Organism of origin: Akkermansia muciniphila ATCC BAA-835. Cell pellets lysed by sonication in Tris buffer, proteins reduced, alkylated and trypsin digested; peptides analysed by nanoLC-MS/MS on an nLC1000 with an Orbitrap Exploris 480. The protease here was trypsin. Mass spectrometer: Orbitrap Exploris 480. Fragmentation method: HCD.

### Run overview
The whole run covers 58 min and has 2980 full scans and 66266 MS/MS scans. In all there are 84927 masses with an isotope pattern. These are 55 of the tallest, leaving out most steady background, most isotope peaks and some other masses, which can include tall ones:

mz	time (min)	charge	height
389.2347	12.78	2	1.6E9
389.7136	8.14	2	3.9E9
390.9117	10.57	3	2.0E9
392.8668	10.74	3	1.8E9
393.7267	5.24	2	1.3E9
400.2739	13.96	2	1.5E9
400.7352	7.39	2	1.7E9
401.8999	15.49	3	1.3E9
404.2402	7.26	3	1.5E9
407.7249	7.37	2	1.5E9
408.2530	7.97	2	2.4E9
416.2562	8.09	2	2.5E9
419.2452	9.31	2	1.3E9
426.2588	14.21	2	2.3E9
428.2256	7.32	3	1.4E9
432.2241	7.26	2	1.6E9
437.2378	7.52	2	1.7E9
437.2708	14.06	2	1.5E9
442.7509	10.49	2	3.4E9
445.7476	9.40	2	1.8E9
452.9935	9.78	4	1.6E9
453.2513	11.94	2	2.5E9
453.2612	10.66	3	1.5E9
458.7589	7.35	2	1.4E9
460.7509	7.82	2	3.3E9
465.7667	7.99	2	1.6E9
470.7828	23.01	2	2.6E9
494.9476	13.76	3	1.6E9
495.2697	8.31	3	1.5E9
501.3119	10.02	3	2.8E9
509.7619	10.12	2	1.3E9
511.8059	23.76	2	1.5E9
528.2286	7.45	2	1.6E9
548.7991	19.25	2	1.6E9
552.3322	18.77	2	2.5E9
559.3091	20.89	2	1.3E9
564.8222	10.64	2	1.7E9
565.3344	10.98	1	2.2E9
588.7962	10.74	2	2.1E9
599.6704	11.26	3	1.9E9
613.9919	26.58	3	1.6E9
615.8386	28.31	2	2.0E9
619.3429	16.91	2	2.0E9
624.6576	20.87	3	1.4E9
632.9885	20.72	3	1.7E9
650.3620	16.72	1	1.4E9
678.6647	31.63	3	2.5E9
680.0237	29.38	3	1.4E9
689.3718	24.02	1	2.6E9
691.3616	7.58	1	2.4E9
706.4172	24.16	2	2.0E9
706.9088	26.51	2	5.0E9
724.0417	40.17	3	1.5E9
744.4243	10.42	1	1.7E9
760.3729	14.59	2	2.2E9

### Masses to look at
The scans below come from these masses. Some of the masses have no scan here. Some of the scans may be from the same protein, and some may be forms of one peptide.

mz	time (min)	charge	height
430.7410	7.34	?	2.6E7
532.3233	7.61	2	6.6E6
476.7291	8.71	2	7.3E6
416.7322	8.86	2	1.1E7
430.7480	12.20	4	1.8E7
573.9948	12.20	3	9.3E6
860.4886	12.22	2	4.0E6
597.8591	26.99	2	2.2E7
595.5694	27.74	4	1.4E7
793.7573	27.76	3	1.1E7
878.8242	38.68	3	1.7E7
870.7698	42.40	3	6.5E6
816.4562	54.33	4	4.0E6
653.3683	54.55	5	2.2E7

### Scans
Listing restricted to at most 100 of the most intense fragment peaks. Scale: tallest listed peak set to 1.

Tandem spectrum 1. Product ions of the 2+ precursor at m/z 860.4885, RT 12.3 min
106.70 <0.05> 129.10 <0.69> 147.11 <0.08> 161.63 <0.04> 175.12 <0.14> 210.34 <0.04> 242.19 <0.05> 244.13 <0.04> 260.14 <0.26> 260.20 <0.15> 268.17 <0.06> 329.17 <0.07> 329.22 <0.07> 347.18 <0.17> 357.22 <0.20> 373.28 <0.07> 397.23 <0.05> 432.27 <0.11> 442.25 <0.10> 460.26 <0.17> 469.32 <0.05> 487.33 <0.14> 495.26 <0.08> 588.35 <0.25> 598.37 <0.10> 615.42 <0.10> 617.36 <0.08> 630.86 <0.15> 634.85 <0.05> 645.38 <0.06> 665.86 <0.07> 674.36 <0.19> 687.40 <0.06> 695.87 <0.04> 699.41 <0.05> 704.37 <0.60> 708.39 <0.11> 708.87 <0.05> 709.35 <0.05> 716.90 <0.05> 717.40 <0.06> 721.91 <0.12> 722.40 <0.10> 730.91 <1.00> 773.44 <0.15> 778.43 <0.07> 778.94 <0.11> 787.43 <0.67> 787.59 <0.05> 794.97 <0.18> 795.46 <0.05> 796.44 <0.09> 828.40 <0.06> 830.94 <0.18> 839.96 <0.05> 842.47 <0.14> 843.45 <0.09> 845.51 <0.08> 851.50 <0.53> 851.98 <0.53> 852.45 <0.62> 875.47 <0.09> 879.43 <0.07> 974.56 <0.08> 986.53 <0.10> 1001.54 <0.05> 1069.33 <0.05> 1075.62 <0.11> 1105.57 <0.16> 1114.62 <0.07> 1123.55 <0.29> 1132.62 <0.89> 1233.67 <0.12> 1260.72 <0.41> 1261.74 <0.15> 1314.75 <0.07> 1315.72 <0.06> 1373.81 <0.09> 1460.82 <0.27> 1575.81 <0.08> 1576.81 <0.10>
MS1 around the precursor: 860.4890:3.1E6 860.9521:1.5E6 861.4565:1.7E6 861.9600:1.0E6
What each peak is: 147.11 [y1], 260.20 [y2], 373.28 [y3], 487.33 [y4], 615.42 [y5], 845.51 [y7], 974.56 [y8], 1075.62 [y9], 1132.62 [y10], 1260.72 [y11], 630.86 [y11^2], 1373.81 [y12], 687.40 [y12^2], 1460.82 [y13], 730.91 [y13^2], 794.97 [y14^2], 260.14 [b2], 347.18 [b3], 460.26 [b4], 588.35 [b5], 645.38 [b6], 875.47 [b8], 1105.57 [b10], 1233.67 [b11], 674.36 [b12^2], 787.43 [b14^2], 129.10 [y1-18], 242.19 [y2-18], 469.32 [y4-18], 1114.62 [y10-18], 721.91 [y13-18^2], 722.40 [y13-17^2], 329.17 [b3-18], 442.25 [b4-18], 778.43 [b14-18^2], 778.94 [b14-17^2], 432.27 [a4], 851.50 [p-18^2], 851.98 [p-17^2], 329.22 [int KSI]
Plausible peptides: {"MKSIKGTETEKNLLK": 0.99}
From: Rubrerythrin (Amuc_2072, B2UPB0)

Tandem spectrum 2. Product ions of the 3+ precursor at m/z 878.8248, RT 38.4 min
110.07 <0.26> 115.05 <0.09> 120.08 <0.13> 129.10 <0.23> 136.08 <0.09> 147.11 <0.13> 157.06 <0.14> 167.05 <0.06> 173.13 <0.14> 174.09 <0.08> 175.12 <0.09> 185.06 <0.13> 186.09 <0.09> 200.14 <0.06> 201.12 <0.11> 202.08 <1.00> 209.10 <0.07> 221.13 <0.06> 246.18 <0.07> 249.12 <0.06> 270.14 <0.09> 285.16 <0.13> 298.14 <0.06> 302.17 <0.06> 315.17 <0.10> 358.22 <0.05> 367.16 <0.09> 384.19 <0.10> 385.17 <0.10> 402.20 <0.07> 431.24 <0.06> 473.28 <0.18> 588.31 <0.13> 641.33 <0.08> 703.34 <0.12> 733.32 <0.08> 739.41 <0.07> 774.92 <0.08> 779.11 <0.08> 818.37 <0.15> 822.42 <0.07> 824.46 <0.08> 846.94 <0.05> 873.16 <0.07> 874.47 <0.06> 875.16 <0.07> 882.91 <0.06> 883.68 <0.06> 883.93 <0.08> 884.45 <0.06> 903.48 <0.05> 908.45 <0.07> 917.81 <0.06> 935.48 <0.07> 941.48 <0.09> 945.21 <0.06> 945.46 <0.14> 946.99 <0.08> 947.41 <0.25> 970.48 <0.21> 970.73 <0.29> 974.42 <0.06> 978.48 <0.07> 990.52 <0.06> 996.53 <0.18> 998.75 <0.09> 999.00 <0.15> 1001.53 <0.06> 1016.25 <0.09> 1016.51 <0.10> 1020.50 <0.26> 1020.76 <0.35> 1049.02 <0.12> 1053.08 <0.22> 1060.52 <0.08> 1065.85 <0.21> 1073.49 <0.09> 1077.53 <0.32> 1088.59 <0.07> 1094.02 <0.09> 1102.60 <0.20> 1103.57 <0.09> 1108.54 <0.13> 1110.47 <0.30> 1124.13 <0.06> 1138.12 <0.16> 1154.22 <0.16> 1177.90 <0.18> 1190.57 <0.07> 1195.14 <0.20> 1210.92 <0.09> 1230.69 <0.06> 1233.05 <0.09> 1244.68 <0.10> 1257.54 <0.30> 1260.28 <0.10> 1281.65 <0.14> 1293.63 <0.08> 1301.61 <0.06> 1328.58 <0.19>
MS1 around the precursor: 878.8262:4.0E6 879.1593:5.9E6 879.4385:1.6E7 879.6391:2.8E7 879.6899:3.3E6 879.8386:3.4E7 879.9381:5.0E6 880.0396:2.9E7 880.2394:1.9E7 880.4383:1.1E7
What each peak is: no assignments
Plausible peptides: unknown
Several fragments fit a peptide of similar m/z: SNISLTFVAHQPNRLIHYDFFKIGEHAFYEDDDLNAR/5 at m/z 879.44, with 175.12 [y1], 202.08 [b2], 315.17 [b3], 402.20 [b4], 473.28 [y4], 588.31 [y5], 703.34 [y6], 818.37 [y7], 947.41 [y8], 1110.47 [y9], 1257.54 [y10], 1328.58 [y11]

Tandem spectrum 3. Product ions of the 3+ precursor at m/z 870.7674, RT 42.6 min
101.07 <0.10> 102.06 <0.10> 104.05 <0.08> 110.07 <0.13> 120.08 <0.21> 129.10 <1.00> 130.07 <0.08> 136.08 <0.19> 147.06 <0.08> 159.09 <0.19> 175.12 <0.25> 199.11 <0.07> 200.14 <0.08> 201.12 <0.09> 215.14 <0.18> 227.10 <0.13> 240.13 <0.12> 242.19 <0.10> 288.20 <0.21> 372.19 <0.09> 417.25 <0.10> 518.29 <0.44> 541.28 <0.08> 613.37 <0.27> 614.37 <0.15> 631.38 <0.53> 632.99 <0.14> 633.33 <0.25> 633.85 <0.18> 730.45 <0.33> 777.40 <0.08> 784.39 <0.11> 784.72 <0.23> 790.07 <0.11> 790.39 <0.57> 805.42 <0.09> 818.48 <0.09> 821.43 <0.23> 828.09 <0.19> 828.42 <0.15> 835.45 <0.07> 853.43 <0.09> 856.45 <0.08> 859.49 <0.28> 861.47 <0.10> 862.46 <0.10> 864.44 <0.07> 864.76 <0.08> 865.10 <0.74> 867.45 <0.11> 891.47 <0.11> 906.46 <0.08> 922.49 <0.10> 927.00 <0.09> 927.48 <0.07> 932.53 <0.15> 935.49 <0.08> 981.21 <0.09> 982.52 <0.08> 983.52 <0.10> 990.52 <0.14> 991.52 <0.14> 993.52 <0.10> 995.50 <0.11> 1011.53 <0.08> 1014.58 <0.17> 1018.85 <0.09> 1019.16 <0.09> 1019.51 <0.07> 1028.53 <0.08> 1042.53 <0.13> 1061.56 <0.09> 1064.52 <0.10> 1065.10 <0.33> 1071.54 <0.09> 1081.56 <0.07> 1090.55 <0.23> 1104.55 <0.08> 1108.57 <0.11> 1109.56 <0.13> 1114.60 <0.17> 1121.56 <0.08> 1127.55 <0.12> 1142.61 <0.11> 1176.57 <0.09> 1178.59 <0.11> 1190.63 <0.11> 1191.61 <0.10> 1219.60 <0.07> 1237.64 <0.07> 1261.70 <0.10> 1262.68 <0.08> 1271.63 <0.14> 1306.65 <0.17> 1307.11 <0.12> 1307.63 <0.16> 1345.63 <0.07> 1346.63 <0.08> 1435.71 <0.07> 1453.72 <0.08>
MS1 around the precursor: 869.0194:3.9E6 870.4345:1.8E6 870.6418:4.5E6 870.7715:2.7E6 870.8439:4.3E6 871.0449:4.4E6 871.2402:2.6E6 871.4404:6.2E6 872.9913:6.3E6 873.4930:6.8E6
What each peak is: 175.12 [y1], 1190.63 [y10], 200.14 [b2], 828.42 [b7], 1176.57 [b10], 864.76 [p-18^3], 865.10 [p-17^3], 101.07 [imm(Q)], 102.06 [imm(E)], 104.05 [imm(M)], 136.08 [imm(Y)], 159.09 [imm(W)]
Plausible peptides: {"KAPVWMDYKGEDMRQLTELSGR": 0.40}
From: Thioredoxin domain (Amuc_1967, B2UNR4), if the peptide is right

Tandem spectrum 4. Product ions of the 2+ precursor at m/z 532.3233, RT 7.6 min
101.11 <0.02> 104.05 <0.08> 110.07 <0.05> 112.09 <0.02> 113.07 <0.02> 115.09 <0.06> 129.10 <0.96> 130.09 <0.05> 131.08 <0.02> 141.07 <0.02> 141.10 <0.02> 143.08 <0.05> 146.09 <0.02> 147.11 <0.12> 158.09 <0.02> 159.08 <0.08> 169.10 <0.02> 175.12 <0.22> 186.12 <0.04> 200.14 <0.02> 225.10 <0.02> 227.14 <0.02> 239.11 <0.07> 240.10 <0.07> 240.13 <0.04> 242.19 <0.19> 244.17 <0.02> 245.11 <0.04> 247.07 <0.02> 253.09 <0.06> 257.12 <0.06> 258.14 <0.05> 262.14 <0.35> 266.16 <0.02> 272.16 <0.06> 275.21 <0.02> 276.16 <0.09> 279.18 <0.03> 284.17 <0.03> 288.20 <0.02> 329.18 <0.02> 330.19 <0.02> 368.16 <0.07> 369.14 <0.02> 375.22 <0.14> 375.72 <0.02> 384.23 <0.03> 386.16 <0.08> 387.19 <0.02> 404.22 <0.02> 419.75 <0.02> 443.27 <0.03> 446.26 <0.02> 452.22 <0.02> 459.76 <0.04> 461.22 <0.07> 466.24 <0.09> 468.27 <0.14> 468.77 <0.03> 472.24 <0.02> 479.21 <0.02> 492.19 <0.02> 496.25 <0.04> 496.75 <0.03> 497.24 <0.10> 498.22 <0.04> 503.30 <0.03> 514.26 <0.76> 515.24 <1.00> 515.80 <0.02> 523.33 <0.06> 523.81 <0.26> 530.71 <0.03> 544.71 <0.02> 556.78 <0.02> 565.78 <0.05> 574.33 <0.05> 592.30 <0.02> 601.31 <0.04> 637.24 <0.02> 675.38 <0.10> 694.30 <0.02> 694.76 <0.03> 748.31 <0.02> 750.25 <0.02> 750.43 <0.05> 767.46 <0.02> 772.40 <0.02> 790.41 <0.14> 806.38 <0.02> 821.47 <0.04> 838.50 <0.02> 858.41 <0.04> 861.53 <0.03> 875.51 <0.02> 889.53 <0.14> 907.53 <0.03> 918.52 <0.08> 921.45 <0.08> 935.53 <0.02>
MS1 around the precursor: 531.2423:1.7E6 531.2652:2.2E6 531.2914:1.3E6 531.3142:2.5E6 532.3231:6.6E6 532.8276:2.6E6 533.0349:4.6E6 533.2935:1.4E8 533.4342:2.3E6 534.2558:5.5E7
What each peak is: 175.12 [y1], 767.46 [y6], 384.23 [y6^2], 838.50 [y7], 419.75 [y7^2], 935.53 [y8], 468.27 [y8^2], 889.53 [b8], 158.09 [y1-17], 750.43 [y6-17], 375.22 [y6-18^2], 375.72 [y6-17^2], 821.47 [y7-17], 918.52 [y8-17], 459.76 [y8-17^2], 279.18 [b3-18], 101.11 [a1], 861.53 [a8], 523.81 [p-17^2], 112.09 [imm(R-17)]
Plausible peptides: {"KPAPRPLER": 0.98}
From: Thioredoxin domain (Amuc_1967, B2UNR4)

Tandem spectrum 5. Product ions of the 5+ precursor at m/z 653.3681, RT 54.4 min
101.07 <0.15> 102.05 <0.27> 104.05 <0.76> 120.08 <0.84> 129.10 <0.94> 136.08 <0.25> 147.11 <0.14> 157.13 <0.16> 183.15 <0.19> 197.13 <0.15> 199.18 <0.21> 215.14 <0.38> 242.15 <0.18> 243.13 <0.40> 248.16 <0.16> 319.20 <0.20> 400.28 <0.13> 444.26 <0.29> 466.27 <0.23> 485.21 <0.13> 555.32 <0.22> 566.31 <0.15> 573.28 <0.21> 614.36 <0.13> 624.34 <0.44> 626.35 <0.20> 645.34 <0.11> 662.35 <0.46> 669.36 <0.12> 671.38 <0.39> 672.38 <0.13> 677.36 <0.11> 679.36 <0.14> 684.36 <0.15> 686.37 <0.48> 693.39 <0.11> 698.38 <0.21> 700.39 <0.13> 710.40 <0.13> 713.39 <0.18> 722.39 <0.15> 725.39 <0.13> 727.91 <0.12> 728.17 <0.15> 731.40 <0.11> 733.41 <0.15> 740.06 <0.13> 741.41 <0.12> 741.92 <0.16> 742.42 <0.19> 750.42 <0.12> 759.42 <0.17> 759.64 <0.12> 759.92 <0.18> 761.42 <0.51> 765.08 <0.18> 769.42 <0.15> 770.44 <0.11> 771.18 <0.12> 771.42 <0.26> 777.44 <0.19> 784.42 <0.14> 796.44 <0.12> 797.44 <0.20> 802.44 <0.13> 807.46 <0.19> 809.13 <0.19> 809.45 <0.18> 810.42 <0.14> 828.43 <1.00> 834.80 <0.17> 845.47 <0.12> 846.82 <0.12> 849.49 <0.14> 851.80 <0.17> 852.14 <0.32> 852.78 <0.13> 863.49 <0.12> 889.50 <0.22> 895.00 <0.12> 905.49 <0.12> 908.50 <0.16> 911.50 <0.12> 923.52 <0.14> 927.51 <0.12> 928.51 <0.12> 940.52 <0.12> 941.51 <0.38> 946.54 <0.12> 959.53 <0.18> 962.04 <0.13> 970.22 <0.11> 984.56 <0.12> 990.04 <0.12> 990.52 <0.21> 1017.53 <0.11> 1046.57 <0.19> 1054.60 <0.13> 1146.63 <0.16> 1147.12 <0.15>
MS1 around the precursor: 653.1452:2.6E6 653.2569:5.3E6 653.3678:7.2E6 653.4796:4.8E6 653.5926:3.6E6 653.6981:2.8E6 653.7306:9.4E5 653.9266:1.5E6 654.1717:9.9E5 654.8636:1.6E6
What each peak is: 444.26 [y4], 614.36 [y6], 671.38 [y7], 693.39 [y13^2], 908.50 [y17^2], 990.04 [y18^2], 1046.57 [y19^2], 1146.63 [y21^2], 802.44 [y22^3], 834.80 [y23^3], 662.35 [b6], 761.42 [b7], 845.47 [b15^2], 940.52 [b26^3], 750.42 [y14-17^2], 1054.60 [b10-18], 102.05 [imm(E)], 104.05 [imm(M)], 136.08 [imm(Y)]
Plausible peptides: {"KYGLEAVPLTVLYLEGMKLKDMVGGITAPR": 0.90}
From: Thioredoxin domain (Amuc_1967, B2UNR4)

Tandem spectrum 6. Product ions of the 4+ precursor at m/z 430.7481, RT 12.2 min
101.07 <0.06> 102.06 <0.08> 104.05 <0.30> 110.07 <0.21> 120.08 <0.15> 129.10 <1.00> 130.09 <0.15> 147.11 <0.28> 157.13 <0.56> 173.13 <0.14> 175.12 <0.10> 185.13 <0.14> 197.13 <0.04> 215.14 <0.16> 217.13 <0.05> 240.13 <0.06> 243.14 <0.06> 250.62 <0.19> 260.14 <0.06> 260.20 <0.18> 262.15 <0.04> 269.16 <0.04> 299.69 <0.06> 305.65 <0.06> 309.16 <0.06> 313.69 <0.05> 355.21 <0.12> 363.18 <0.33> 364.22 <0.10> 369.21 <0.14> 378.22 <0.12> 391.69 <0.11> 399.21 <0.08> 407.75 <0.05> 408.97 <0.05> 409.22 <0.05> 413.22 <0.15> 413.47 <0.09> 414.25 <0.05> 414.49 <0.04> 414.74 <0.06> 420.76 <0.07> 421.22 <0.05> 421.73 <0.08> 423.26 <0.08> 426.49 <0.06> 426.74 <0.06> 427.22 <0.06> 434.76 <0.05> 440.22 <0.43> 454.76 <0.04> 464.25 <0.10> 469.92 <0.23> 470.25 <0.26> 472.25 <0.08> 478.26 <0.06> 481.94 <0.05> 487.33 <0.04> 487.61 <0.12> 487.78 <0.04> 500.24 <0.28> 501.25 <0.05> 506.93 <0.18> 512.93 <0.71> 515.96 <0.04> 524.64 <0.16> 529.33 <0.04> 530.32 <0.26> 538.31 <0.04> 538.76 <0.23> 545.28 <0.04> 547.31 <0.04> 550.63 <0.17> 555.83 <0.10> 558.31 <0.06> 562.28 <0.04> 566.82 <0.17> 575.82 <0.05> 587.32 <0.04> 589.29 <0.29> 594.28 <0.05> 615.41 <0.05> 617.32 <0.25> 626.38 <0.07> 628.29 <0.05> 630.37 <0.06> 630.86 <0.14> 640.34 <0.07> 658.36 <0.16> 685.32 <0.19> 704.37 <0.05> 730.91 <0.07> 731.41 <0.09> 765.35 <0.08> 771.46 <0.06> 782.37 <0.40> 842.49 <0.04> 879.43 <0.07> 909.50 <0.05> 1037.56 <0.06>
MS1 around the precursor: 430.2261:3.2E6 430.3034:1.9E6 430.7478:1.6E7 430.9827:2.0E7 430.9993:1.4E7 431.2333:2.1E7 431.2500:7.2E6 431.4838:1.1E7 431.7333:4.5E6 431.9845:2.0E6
Same neutral mass as scan 1, in a different charge state and at about the same time. Recurring here: that scan's b2, y1, y2, y4, y5, y11^2 and y13^2.
What each peak is: 147.11 [y1], 260.20 [y2], 487.33 [y4], 615.41 [y5], 423.26 [y7^2], 487.78 [y8^2], 538.31 [y9^2], 566.82 [y10^2], 378.22 [y10^3], 630.86 [y11^2], 730.91 [y13^2], 487.61 [y13^3], 530.32 [y14^3], 260.14 [b2], 617.32 [b11^2], 129.10 [y1-18], 130.09 [y1-17], 364.22 [y6-17^2], 414.25 [y7-18^2], 414.74 [y7-17^2], 558.31 [y10-17^2], 426.49 [p-17^4], 102.06 [imm(E)], 104.05 [imm(M)], 426.74 [p-17^4 M+1], 731.41 [y13^2 M+1]
Plausible peptides: {"MKSIKGTETEKNLLK": 0.99}
From: Rubrerythrin (Amuc_2072, B2UPB0)
Further peaks fit a co-eluting peptide: ALEKRPFPPGQHGMR/4 at m/z 430.98, with 175.12 [y1], 185.13 [b2], 363.18 [y3], 500.24 [y4], 685.32 [y6], 782.37 [y7], 842.49 [b7], 879.43 [y8]

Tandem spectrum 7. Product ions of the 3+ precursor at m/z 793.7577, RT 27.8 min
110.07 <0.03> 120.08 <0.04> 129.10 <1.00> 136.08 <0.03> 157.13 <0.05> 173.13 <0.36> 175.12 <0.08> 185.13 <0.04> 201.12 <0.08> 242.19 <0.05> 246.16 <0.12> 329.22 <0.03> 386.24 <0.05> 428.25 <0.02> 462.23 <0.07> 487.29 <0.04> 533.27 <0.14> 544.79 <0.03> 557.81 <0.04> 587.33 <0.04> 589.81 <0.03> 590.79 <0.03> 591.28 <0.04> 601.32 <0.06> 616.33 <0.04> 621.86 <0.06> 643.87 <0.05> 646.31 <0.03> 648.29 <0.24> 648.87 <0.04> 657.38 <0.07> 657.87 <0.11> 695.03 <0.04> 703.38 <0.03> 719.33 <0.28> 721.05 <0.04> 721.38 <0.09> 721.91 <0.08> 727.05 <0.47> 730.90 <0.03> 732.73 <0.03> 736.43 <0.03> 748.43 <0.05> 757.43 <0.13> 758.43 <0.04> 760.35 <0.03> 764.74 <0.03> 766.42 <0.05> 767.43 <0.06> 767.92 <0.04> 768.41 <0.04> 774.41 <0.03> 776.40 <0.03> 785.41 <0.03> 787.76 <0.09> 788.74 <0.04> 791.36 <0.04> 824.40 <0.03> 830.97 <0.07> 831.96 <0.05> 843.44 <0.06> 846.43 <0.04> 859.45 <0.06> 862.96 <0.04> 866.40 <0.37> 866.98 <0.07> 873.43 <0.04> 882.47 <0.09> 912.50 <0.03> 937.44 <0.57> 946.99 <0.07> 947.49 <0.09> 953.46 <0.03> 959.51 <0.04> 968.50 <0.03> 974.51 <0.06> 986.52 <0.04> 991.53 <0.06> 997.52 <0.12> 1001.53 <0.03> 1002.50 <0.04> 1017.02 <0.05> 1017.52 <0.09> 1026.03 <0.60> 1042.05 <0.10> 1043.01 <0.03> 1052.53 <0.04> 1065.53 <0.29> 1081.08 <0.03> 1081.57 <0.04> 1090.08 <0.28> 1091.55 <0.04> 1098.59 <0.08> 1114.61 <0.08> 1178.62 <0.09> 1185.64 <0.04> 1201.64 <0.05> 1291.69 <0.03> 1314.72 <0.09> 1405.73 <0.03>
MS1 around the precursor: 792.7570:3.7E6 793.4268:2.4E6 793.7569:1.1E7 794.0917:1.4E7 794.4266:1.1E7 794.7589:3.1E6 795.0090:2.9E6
What each peak is: 175.12 [y1], 246.16 [y2], 462.23 [y4], 591.28 [y5], 648.29 [y6], 719.33 [y7], 866.40 [y8], 937.44 [y9], 1065.53 [y10], 533.27 [y10^2], 1178.62 [y11], 589.81 [y11^2], 1291.69 [y12], 1405.73 [y13], 703.38 [y13^2], 767.43 [y14^2], 831.96 [y15^2], 882.47 [y16^2], 946.99 [y17^2], 997.52 [y18^2], 1026.03 [y19^2], 1090.08 [y20^2], 727.05 [y20^3], 764.74 [y21^3], 201.12 [b2], 329.22 [b3], 386.24 [b4], 487.29 [b5], 616.33 [b6], 846.43 [b8], 974.51 [b9], 544.79 [b10^2], 1201.64 [b11], 601.32 [b11^2], 1314.72 [b12], 657.87 [b12^2], 721.91 [b13^2], 757.43 [b14^2], 830.97 [b15^2], 959.51 [b18^2], 758.43 [y14-18^2], 1017.02 [y19-18^2], 1017.52 [y19-17^2], 1081.08 [y20-18^2], 1081.57 [y20-17^2], 648.87 [b12-18^2], 748.43 [b14-18^2], 173.13 [a2], 787.76 [p-18^3], 242.19 [int IK], 120.08 [imm(F)], 947.49 [y17^2 M+1]
Plausible peptides: {"SIKGTETEKNLLKAFAGESEAR": 0.99}
From: Rubrerythrin (Amuc_2072, B2UPB0)

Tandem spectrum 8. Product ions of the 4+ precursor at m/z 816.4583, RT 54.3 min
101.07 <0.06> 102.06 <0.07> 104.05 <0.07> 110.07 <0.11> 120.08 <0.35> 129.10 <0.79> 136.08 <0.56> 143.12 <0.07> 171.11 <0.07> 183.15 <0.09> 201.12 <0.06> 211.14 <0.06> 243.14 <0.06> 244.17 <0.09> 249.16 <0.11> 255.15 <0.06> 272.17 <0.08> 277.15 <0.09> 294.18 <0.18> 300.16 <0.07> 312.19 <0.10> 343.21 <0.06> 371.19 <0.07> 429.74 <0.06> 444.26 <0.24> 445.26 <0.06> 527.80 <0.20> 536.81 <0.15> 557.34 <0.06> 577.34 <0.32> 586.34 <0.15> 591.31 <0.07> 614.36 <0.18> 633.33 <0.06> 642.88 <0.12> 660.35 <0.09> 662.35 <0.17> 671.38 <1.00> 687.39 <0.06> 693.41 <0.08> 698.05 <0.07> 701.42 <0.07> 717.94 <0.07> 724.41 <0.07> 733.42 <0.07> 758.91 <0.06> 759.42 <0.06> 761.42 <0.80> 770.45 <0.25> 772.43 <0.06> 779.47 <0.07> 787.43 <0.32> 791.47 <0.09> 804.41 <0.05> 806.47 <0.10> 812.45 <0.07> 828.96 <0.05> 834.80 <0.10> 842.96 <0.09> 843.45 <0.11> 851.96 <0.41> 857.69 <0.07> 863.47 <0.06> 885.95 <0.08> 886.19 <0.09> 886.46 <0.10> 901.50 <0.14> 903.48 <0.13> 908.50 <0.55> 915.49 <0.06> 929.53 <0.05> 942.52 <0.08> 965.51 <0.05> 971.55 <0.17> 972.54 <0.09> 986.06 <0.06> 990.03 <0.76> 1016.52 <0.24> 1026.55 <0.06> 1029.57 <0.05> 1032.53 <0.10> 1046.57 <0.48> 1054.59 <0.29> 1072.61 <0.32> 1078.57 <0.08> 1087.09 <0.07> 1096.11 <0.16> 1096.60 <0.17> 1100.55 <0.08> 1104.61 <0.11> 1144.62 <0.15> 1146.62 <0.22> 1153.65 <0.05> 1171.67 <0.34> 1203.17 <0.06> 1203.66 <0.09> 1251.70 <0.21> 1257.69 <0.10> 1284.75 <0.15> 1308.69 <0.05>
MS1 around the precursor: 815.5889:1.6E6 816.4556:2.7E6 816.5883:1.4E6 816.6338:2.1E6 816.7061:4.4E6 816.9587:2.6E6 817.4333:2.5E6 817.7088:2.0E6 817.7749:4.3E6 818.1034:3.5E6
Same neutral mass as scan 5, in a different charge state and at about the same time. Recurring here: scan 5's y6, y7, y13^2, y17^2, y18^2, y19^2, y21^2 and y23^3.
What each peak is: 272.17 [y2], 343.21 [y3], 444.26 [y4], 557.34 [y5], 614.36 [y6], 671.38 [y7], 770.45 [y8], 901.50 [y9], 1016.52 [y10], 1144.62 [y11], 1257.69 [y12], 693.41 [y13^2], 758.91 [y14^2], 787.43 [y15^2], 851.96 [y16^2], 908.50 [y17^2], 990.03 [y18^2], 660.35 [y18^3], 1046.57 [y19^2], 698.05 [y19^3], 1096.11 [y20^2], 1146.62 [y21^2], 1203.17 [y22^2], 1251.70 [y23^2], 834.80 [y23^3], 591.31 [b5], 662.35 [b6], 761.42 [b7], 429.74 [b8^2], 971.55 [b9], 1072.61 [b10], 536.81 [b10^2], 1171.67 [b11], 586.34 [b11^2], 1284.75 [b12], 642.88 [b12^2], 724.41 [b13^2], 255.15 [y2-17], 842.96 [y16-18^2], 843.45 [y16-17^2], 1087.09 [y20-18^2], 1054.59 [b10-18], 527.80 [b10-18^2], 1153.65 [b11-18], 577.34 [b11-18^2], 772.43 [b14-17^2], 143.12 [int GL-28], 171.11 [int GL], 183.15 [int PL-28], 201.12 [int TV], 211.14 [int PL], 249.16 [int LY-28], 277.15 [int LY], 294.18 [int PLT-18], 300.16 [int GLE], 312.19 [int PLT], 102.06 [imm(E)], 104.05 [imm(M)], 136.08 [imm(Y)], 759.42 [y14^2 M+1]
Plausible peptides: {"KYGLEAVPLTVLYLEGMKLKDMVGGITAPR": 0.99}
From: Thioredoxin domain (Amuc_1967, B2UNR4)

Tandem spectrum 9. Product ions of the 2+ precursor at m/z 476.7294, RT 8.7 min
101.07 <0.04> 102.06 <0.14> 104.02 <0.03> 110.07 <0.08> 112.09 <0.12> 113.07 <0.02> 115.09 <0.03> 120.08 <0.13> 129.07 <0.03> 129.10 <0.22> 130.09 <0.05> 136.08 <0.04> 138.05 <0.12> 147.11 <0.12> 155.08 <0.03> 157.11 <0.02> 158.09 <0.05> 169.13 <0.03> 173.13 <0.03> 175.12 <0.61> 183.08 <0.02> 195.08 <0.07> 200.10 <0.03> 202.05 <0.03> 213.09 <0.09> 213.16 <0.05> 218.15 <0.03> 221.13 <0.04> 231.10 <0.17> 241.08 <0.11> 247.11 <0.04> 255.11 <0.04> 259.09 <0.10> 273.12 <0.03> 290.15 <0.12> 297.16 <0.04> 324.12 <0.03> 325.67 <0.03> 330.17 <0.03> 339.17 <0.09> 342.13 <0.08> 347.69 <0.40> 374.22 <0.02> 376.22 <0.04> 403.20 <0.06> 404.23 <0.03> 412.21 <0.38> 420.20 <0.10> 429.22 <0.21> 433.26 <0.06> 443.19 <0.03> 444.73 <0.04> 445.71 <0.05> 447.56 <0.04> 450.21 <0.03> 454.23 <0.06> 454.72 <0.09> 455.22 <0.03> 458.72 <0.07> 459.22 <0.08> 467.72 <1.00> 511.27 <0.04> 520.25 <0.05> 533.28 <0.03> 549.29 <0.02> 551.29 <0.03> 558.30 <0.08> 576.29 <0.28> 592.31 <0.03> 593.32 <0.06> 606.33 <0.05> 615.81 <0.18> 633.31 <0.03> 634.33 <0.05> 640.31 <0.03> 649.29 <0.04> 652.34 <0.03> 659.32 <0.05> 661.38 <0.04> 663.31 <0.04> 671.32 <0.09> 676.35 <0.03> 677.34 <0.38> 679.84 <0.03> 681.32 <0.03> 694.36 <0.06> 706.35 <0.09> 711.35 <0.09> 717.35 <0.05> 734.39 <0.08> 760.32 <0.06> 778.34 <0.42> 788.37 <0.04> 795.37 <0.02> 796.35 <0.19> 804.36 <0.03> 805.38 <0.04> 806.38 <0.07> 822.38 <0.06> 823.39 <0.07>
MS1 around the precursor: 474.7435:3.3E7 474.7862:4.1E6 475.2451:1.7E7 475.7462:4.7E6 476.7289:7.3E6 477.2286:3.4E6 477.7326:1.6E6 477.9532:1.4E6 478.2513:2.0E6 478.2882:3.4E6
What each peak is: 175.12 [y1], 290.15 [y2], 593.32 [y4], 297.16 [y4^2], 694.36 [y5], 347.69 [y5^2], 412.21 [y6^2], 259.09 [b2], 663.31 [b5], 778.34 [b6], 157.11 [y1-18], 158.09 [y1-17], 273.12 [y2-17], 429.22 [y3-17], 576.29 [y4-17], 677.34 [y5-17], 339.17 [y5-17^2], 806.38 [y6-17], 403.20 [y6-18^2], 241.08 [b2-18], 342.13 [b3-18], 760.32 [b6-18], 102.06 [a1], 231.10 [a2], 467.72 [p-18^2], 520.25 [int TFRD], 112.09 [imm(R-17)], 120.08 [imm(F)]
Plausible peptides: {"EETFRDR": 0.95}
From: NfeD-like C-terminal domain-containing protein (Amuc_1624, B2UM00)

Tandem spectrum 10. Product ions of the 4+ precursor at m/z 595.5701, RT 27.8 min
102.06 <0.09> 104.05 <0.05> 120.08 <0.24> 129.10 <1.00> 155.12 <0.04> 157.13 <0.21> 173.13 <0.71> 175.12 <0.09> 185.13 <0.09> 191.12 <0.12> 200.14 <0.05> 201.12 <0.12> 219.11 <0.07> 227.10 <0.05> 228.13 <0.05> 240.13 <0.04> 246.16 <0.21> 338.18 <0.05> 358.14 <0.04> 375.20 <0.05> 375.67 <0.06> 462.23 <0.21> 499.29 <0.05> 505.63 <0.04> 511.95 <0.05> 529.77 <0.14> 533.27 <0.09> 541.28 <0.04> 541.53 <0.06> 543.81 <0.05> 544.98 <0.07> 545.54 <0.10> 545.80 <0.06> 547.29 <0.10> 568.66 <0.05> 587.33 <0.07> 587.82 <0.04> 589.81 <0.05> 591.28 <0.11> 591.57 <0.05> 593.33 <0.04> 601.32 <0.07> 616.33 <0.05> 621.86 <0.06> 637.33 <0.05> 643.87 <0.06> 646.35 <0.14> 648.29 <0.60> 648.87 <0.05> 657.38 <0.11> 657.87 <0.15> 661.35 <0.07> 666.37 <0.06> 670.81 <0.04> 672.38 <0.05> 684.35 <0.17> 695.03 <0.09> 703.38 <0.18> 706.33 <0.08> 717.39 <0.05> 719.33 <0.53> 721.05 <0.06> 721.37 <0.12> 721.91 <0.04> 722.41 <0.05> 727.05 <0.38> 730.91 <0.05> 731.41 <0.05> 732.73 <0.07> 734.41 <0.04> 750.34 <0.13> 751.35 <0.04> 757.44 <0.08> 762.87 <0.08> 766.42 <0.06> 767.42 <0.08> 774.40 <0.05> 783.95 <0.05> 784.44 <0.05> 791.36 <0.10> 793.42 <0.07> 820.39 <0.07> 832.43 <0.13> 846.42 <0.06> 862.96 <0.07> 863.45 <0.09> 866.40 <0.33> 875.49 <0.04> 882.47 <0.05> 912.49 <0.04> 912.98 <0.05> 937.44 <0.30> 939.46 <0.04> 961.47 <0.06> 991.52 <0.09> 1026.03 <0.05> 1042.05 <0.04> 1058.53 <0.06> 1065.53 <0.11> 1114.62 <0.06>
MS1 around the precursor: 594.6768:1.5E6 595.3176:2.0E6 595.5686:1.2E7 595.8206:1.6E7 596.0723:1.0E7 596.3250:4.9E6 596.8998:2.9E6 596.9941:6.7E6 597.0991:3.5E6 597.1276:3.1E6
The same neutral mass as scan 7, at another charge and at about the same time. Recurring here: that scan's y10, y10^2, y11^2, y13^2, y14^2, y16^2, y19^2 and y20^3.
What each peak is: 175.12 [y1], 246.16 [y2], 375.20 [y3], 462.23 [y4], 591.28 [y5], 648.29 [y6], 719.33 [y7], 866.40 [y8], 937.44 [y9], 1065.53 [y10], 533.27 [y10^2], 589.81 [y11^2], 646.35 [y12^2], 703.38 [y13^2], 767.42 [y14^2], 511.95 [y14^3], 882.47 [y16^2], 1026.03 [y19^2], 684.35 [y19^3], 727.05 [y20^3], 545.54 [y20^4], 201.12 [b2], 616.33 [b6], 717.39 [b7], 846.42 [b8], 601.32 [b11^2], 657.87 [b12^2], 721.91 [b13^2], 757.44 [b14^2], 648.87 [b12-18^2], 173.13 [a2], 191.12 [int AF-28], 200.14 [int KA], 219.11 [int AF], 228.13 [int NL], 102.06 [imm(E)], 120.08 [imm(F)], 545.80 [y20^4 M+1], 722.41 [b13^2 M+1]
Plausible peptides: {"SIKGTETEKNLLKAFAGESEAR": 0.99}
From: Rubrerythrin (Amuc_2072, B2UPB0)
Further peaks fit a co-eluting peptide: MPEWVAETAR/2 at m/z 595.29, with 358.14 [b3], 547.29 [y5], 832.43 [y7], 961.47 [y8], 1058.53 [y9]

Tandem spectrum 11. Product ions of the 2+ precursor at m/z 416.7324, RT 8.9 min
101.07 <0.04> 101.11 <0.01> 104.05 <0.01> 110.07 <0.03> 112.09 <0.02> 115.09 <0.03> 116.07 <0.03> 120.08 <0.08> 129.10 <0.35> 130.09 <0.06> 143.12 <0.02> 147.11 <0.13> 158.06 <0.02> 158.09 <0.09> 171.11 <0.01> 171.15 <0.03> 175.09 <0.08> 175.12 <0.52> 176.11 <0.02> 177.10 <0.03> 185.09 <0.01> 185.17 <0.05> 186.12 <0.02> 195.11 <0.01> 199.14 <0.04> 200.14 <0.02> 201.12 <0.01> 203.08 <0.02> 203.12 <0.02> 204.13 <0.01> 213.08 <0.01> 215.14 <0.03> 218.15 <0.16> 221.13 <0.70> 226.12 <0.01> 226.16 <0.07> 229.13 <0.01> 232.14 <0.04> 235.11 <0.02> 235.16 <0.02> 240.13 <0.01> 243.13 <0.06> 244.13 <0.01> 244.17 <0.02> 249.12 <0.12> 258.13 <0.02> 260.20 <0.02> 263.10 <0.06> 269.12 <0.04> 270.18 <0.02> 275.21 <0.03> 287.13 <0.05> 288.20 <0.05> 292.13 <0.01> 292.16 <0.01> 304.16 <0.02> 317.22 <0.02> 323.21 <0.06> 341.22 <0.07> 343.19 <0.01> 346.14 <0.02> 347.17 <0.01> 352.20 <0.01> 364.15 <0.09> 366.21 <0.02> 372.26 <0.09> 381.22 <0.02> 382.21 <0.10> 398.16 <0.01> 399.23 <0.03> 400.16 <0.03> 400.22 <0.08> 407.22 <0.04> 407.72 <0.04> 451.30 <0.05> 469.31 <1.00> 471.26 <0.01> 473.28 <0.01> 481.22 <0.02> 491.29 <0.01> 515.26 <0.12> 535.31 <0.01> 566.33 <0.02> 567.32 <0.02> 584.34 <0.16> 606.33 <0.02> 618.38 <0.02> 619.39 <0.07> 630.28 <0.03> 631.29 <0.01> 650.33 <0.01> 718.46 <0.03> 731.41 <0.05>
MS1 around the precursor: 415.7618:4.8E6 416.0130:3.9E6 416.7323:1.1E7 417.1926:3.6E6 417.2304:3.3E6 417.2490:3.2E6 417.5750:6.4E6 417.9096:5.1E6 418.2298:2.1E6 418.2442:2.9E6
What each peak is: 147.11 [y1], 275.21 [y2], 372.26 [y3], 469.31 [y4], 235.16 [y4^2], 584.34 [y5], 731.41 [y6], 366.21 [y6^2], 249.12 [b2], 364.15 [b3], 129.10 [y1-18], 130.09 [y1-17], 451.30 [y4-18], 566.33 [y5-18], 346.14 [b3-18], 221.13 [a2], 185.09 [int DP-28], 195.11 [int PP], 213.08 [int DP], 226.16 [int PK], 263.10 [int FD], 323.21 [int PPK], 101.11 [imm(K)], 120.08 [imm(F)]
Plausible peptides: {"TFDPPKK": 0.99}
From: Thioredoxin domain (Amuc_1967, B2UNR4)

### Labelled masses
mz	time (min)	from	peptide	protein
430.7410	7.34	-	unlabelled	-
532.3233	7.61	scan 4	KPAPRPLER	Thioredoxin domain (B2UNR4)
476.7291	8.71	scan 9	EETFRDR	NfeD-like C-terminal domain-containing protein (B2UM00)
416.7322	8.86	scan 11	TFDPPKK	Thioredoxin domain (B2UNR4)
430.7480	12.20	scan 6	MKSIKGTETEKNLLK	Rubrerythrin (B2UPB0)
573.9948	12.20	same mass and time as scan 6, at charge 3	MKSIKGTETEKNLLK	Rubrerythrin (B2UPB0)
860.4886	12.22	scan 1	MKSIKGTETEKNLLK	Rubrerythrin (B2UPB0)
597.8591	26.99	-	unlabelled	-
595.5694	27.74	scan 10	SIKGTETEKNLLKAFAGESEAR	Rubrerythrin (B2UPB0)
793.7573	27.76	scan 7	SIKGTETEKNLLKAFAGESEAR	Rubrerythrin (B2UPB0)
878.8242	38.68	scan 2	unlabelled	-
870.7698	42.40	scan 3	KAPVWMDYKGEDMRQLTELSGR (only a guess)	Thioredoxin domain (B2UNR4), if the peptide is right
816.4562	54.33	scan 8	KYGLEAVPLTVLYLEGMKLKDMVGGITAPR	Thioredoxin domain (B2UNR4)
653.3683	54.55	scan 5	KYGLEAVPLTVLYLEGMKLKDMVGGITAPR	Thioredoxin domain (B2UNR4)

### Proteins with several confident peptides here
- Scans 1, 6, 7 and 10: 2 peptides of Rubrerythrin (Amuc_2072, B2UPB0). These scans cover residues 1-24 of its 191 residues.
- Scans 4, 5, 8 and 11: 3 peptides of Thioredoxin domain (Amuc_1967, B2UNR4). These scans cover residues 34-49 and 128-157 of its 169 residues. Scan 3 may belong here too.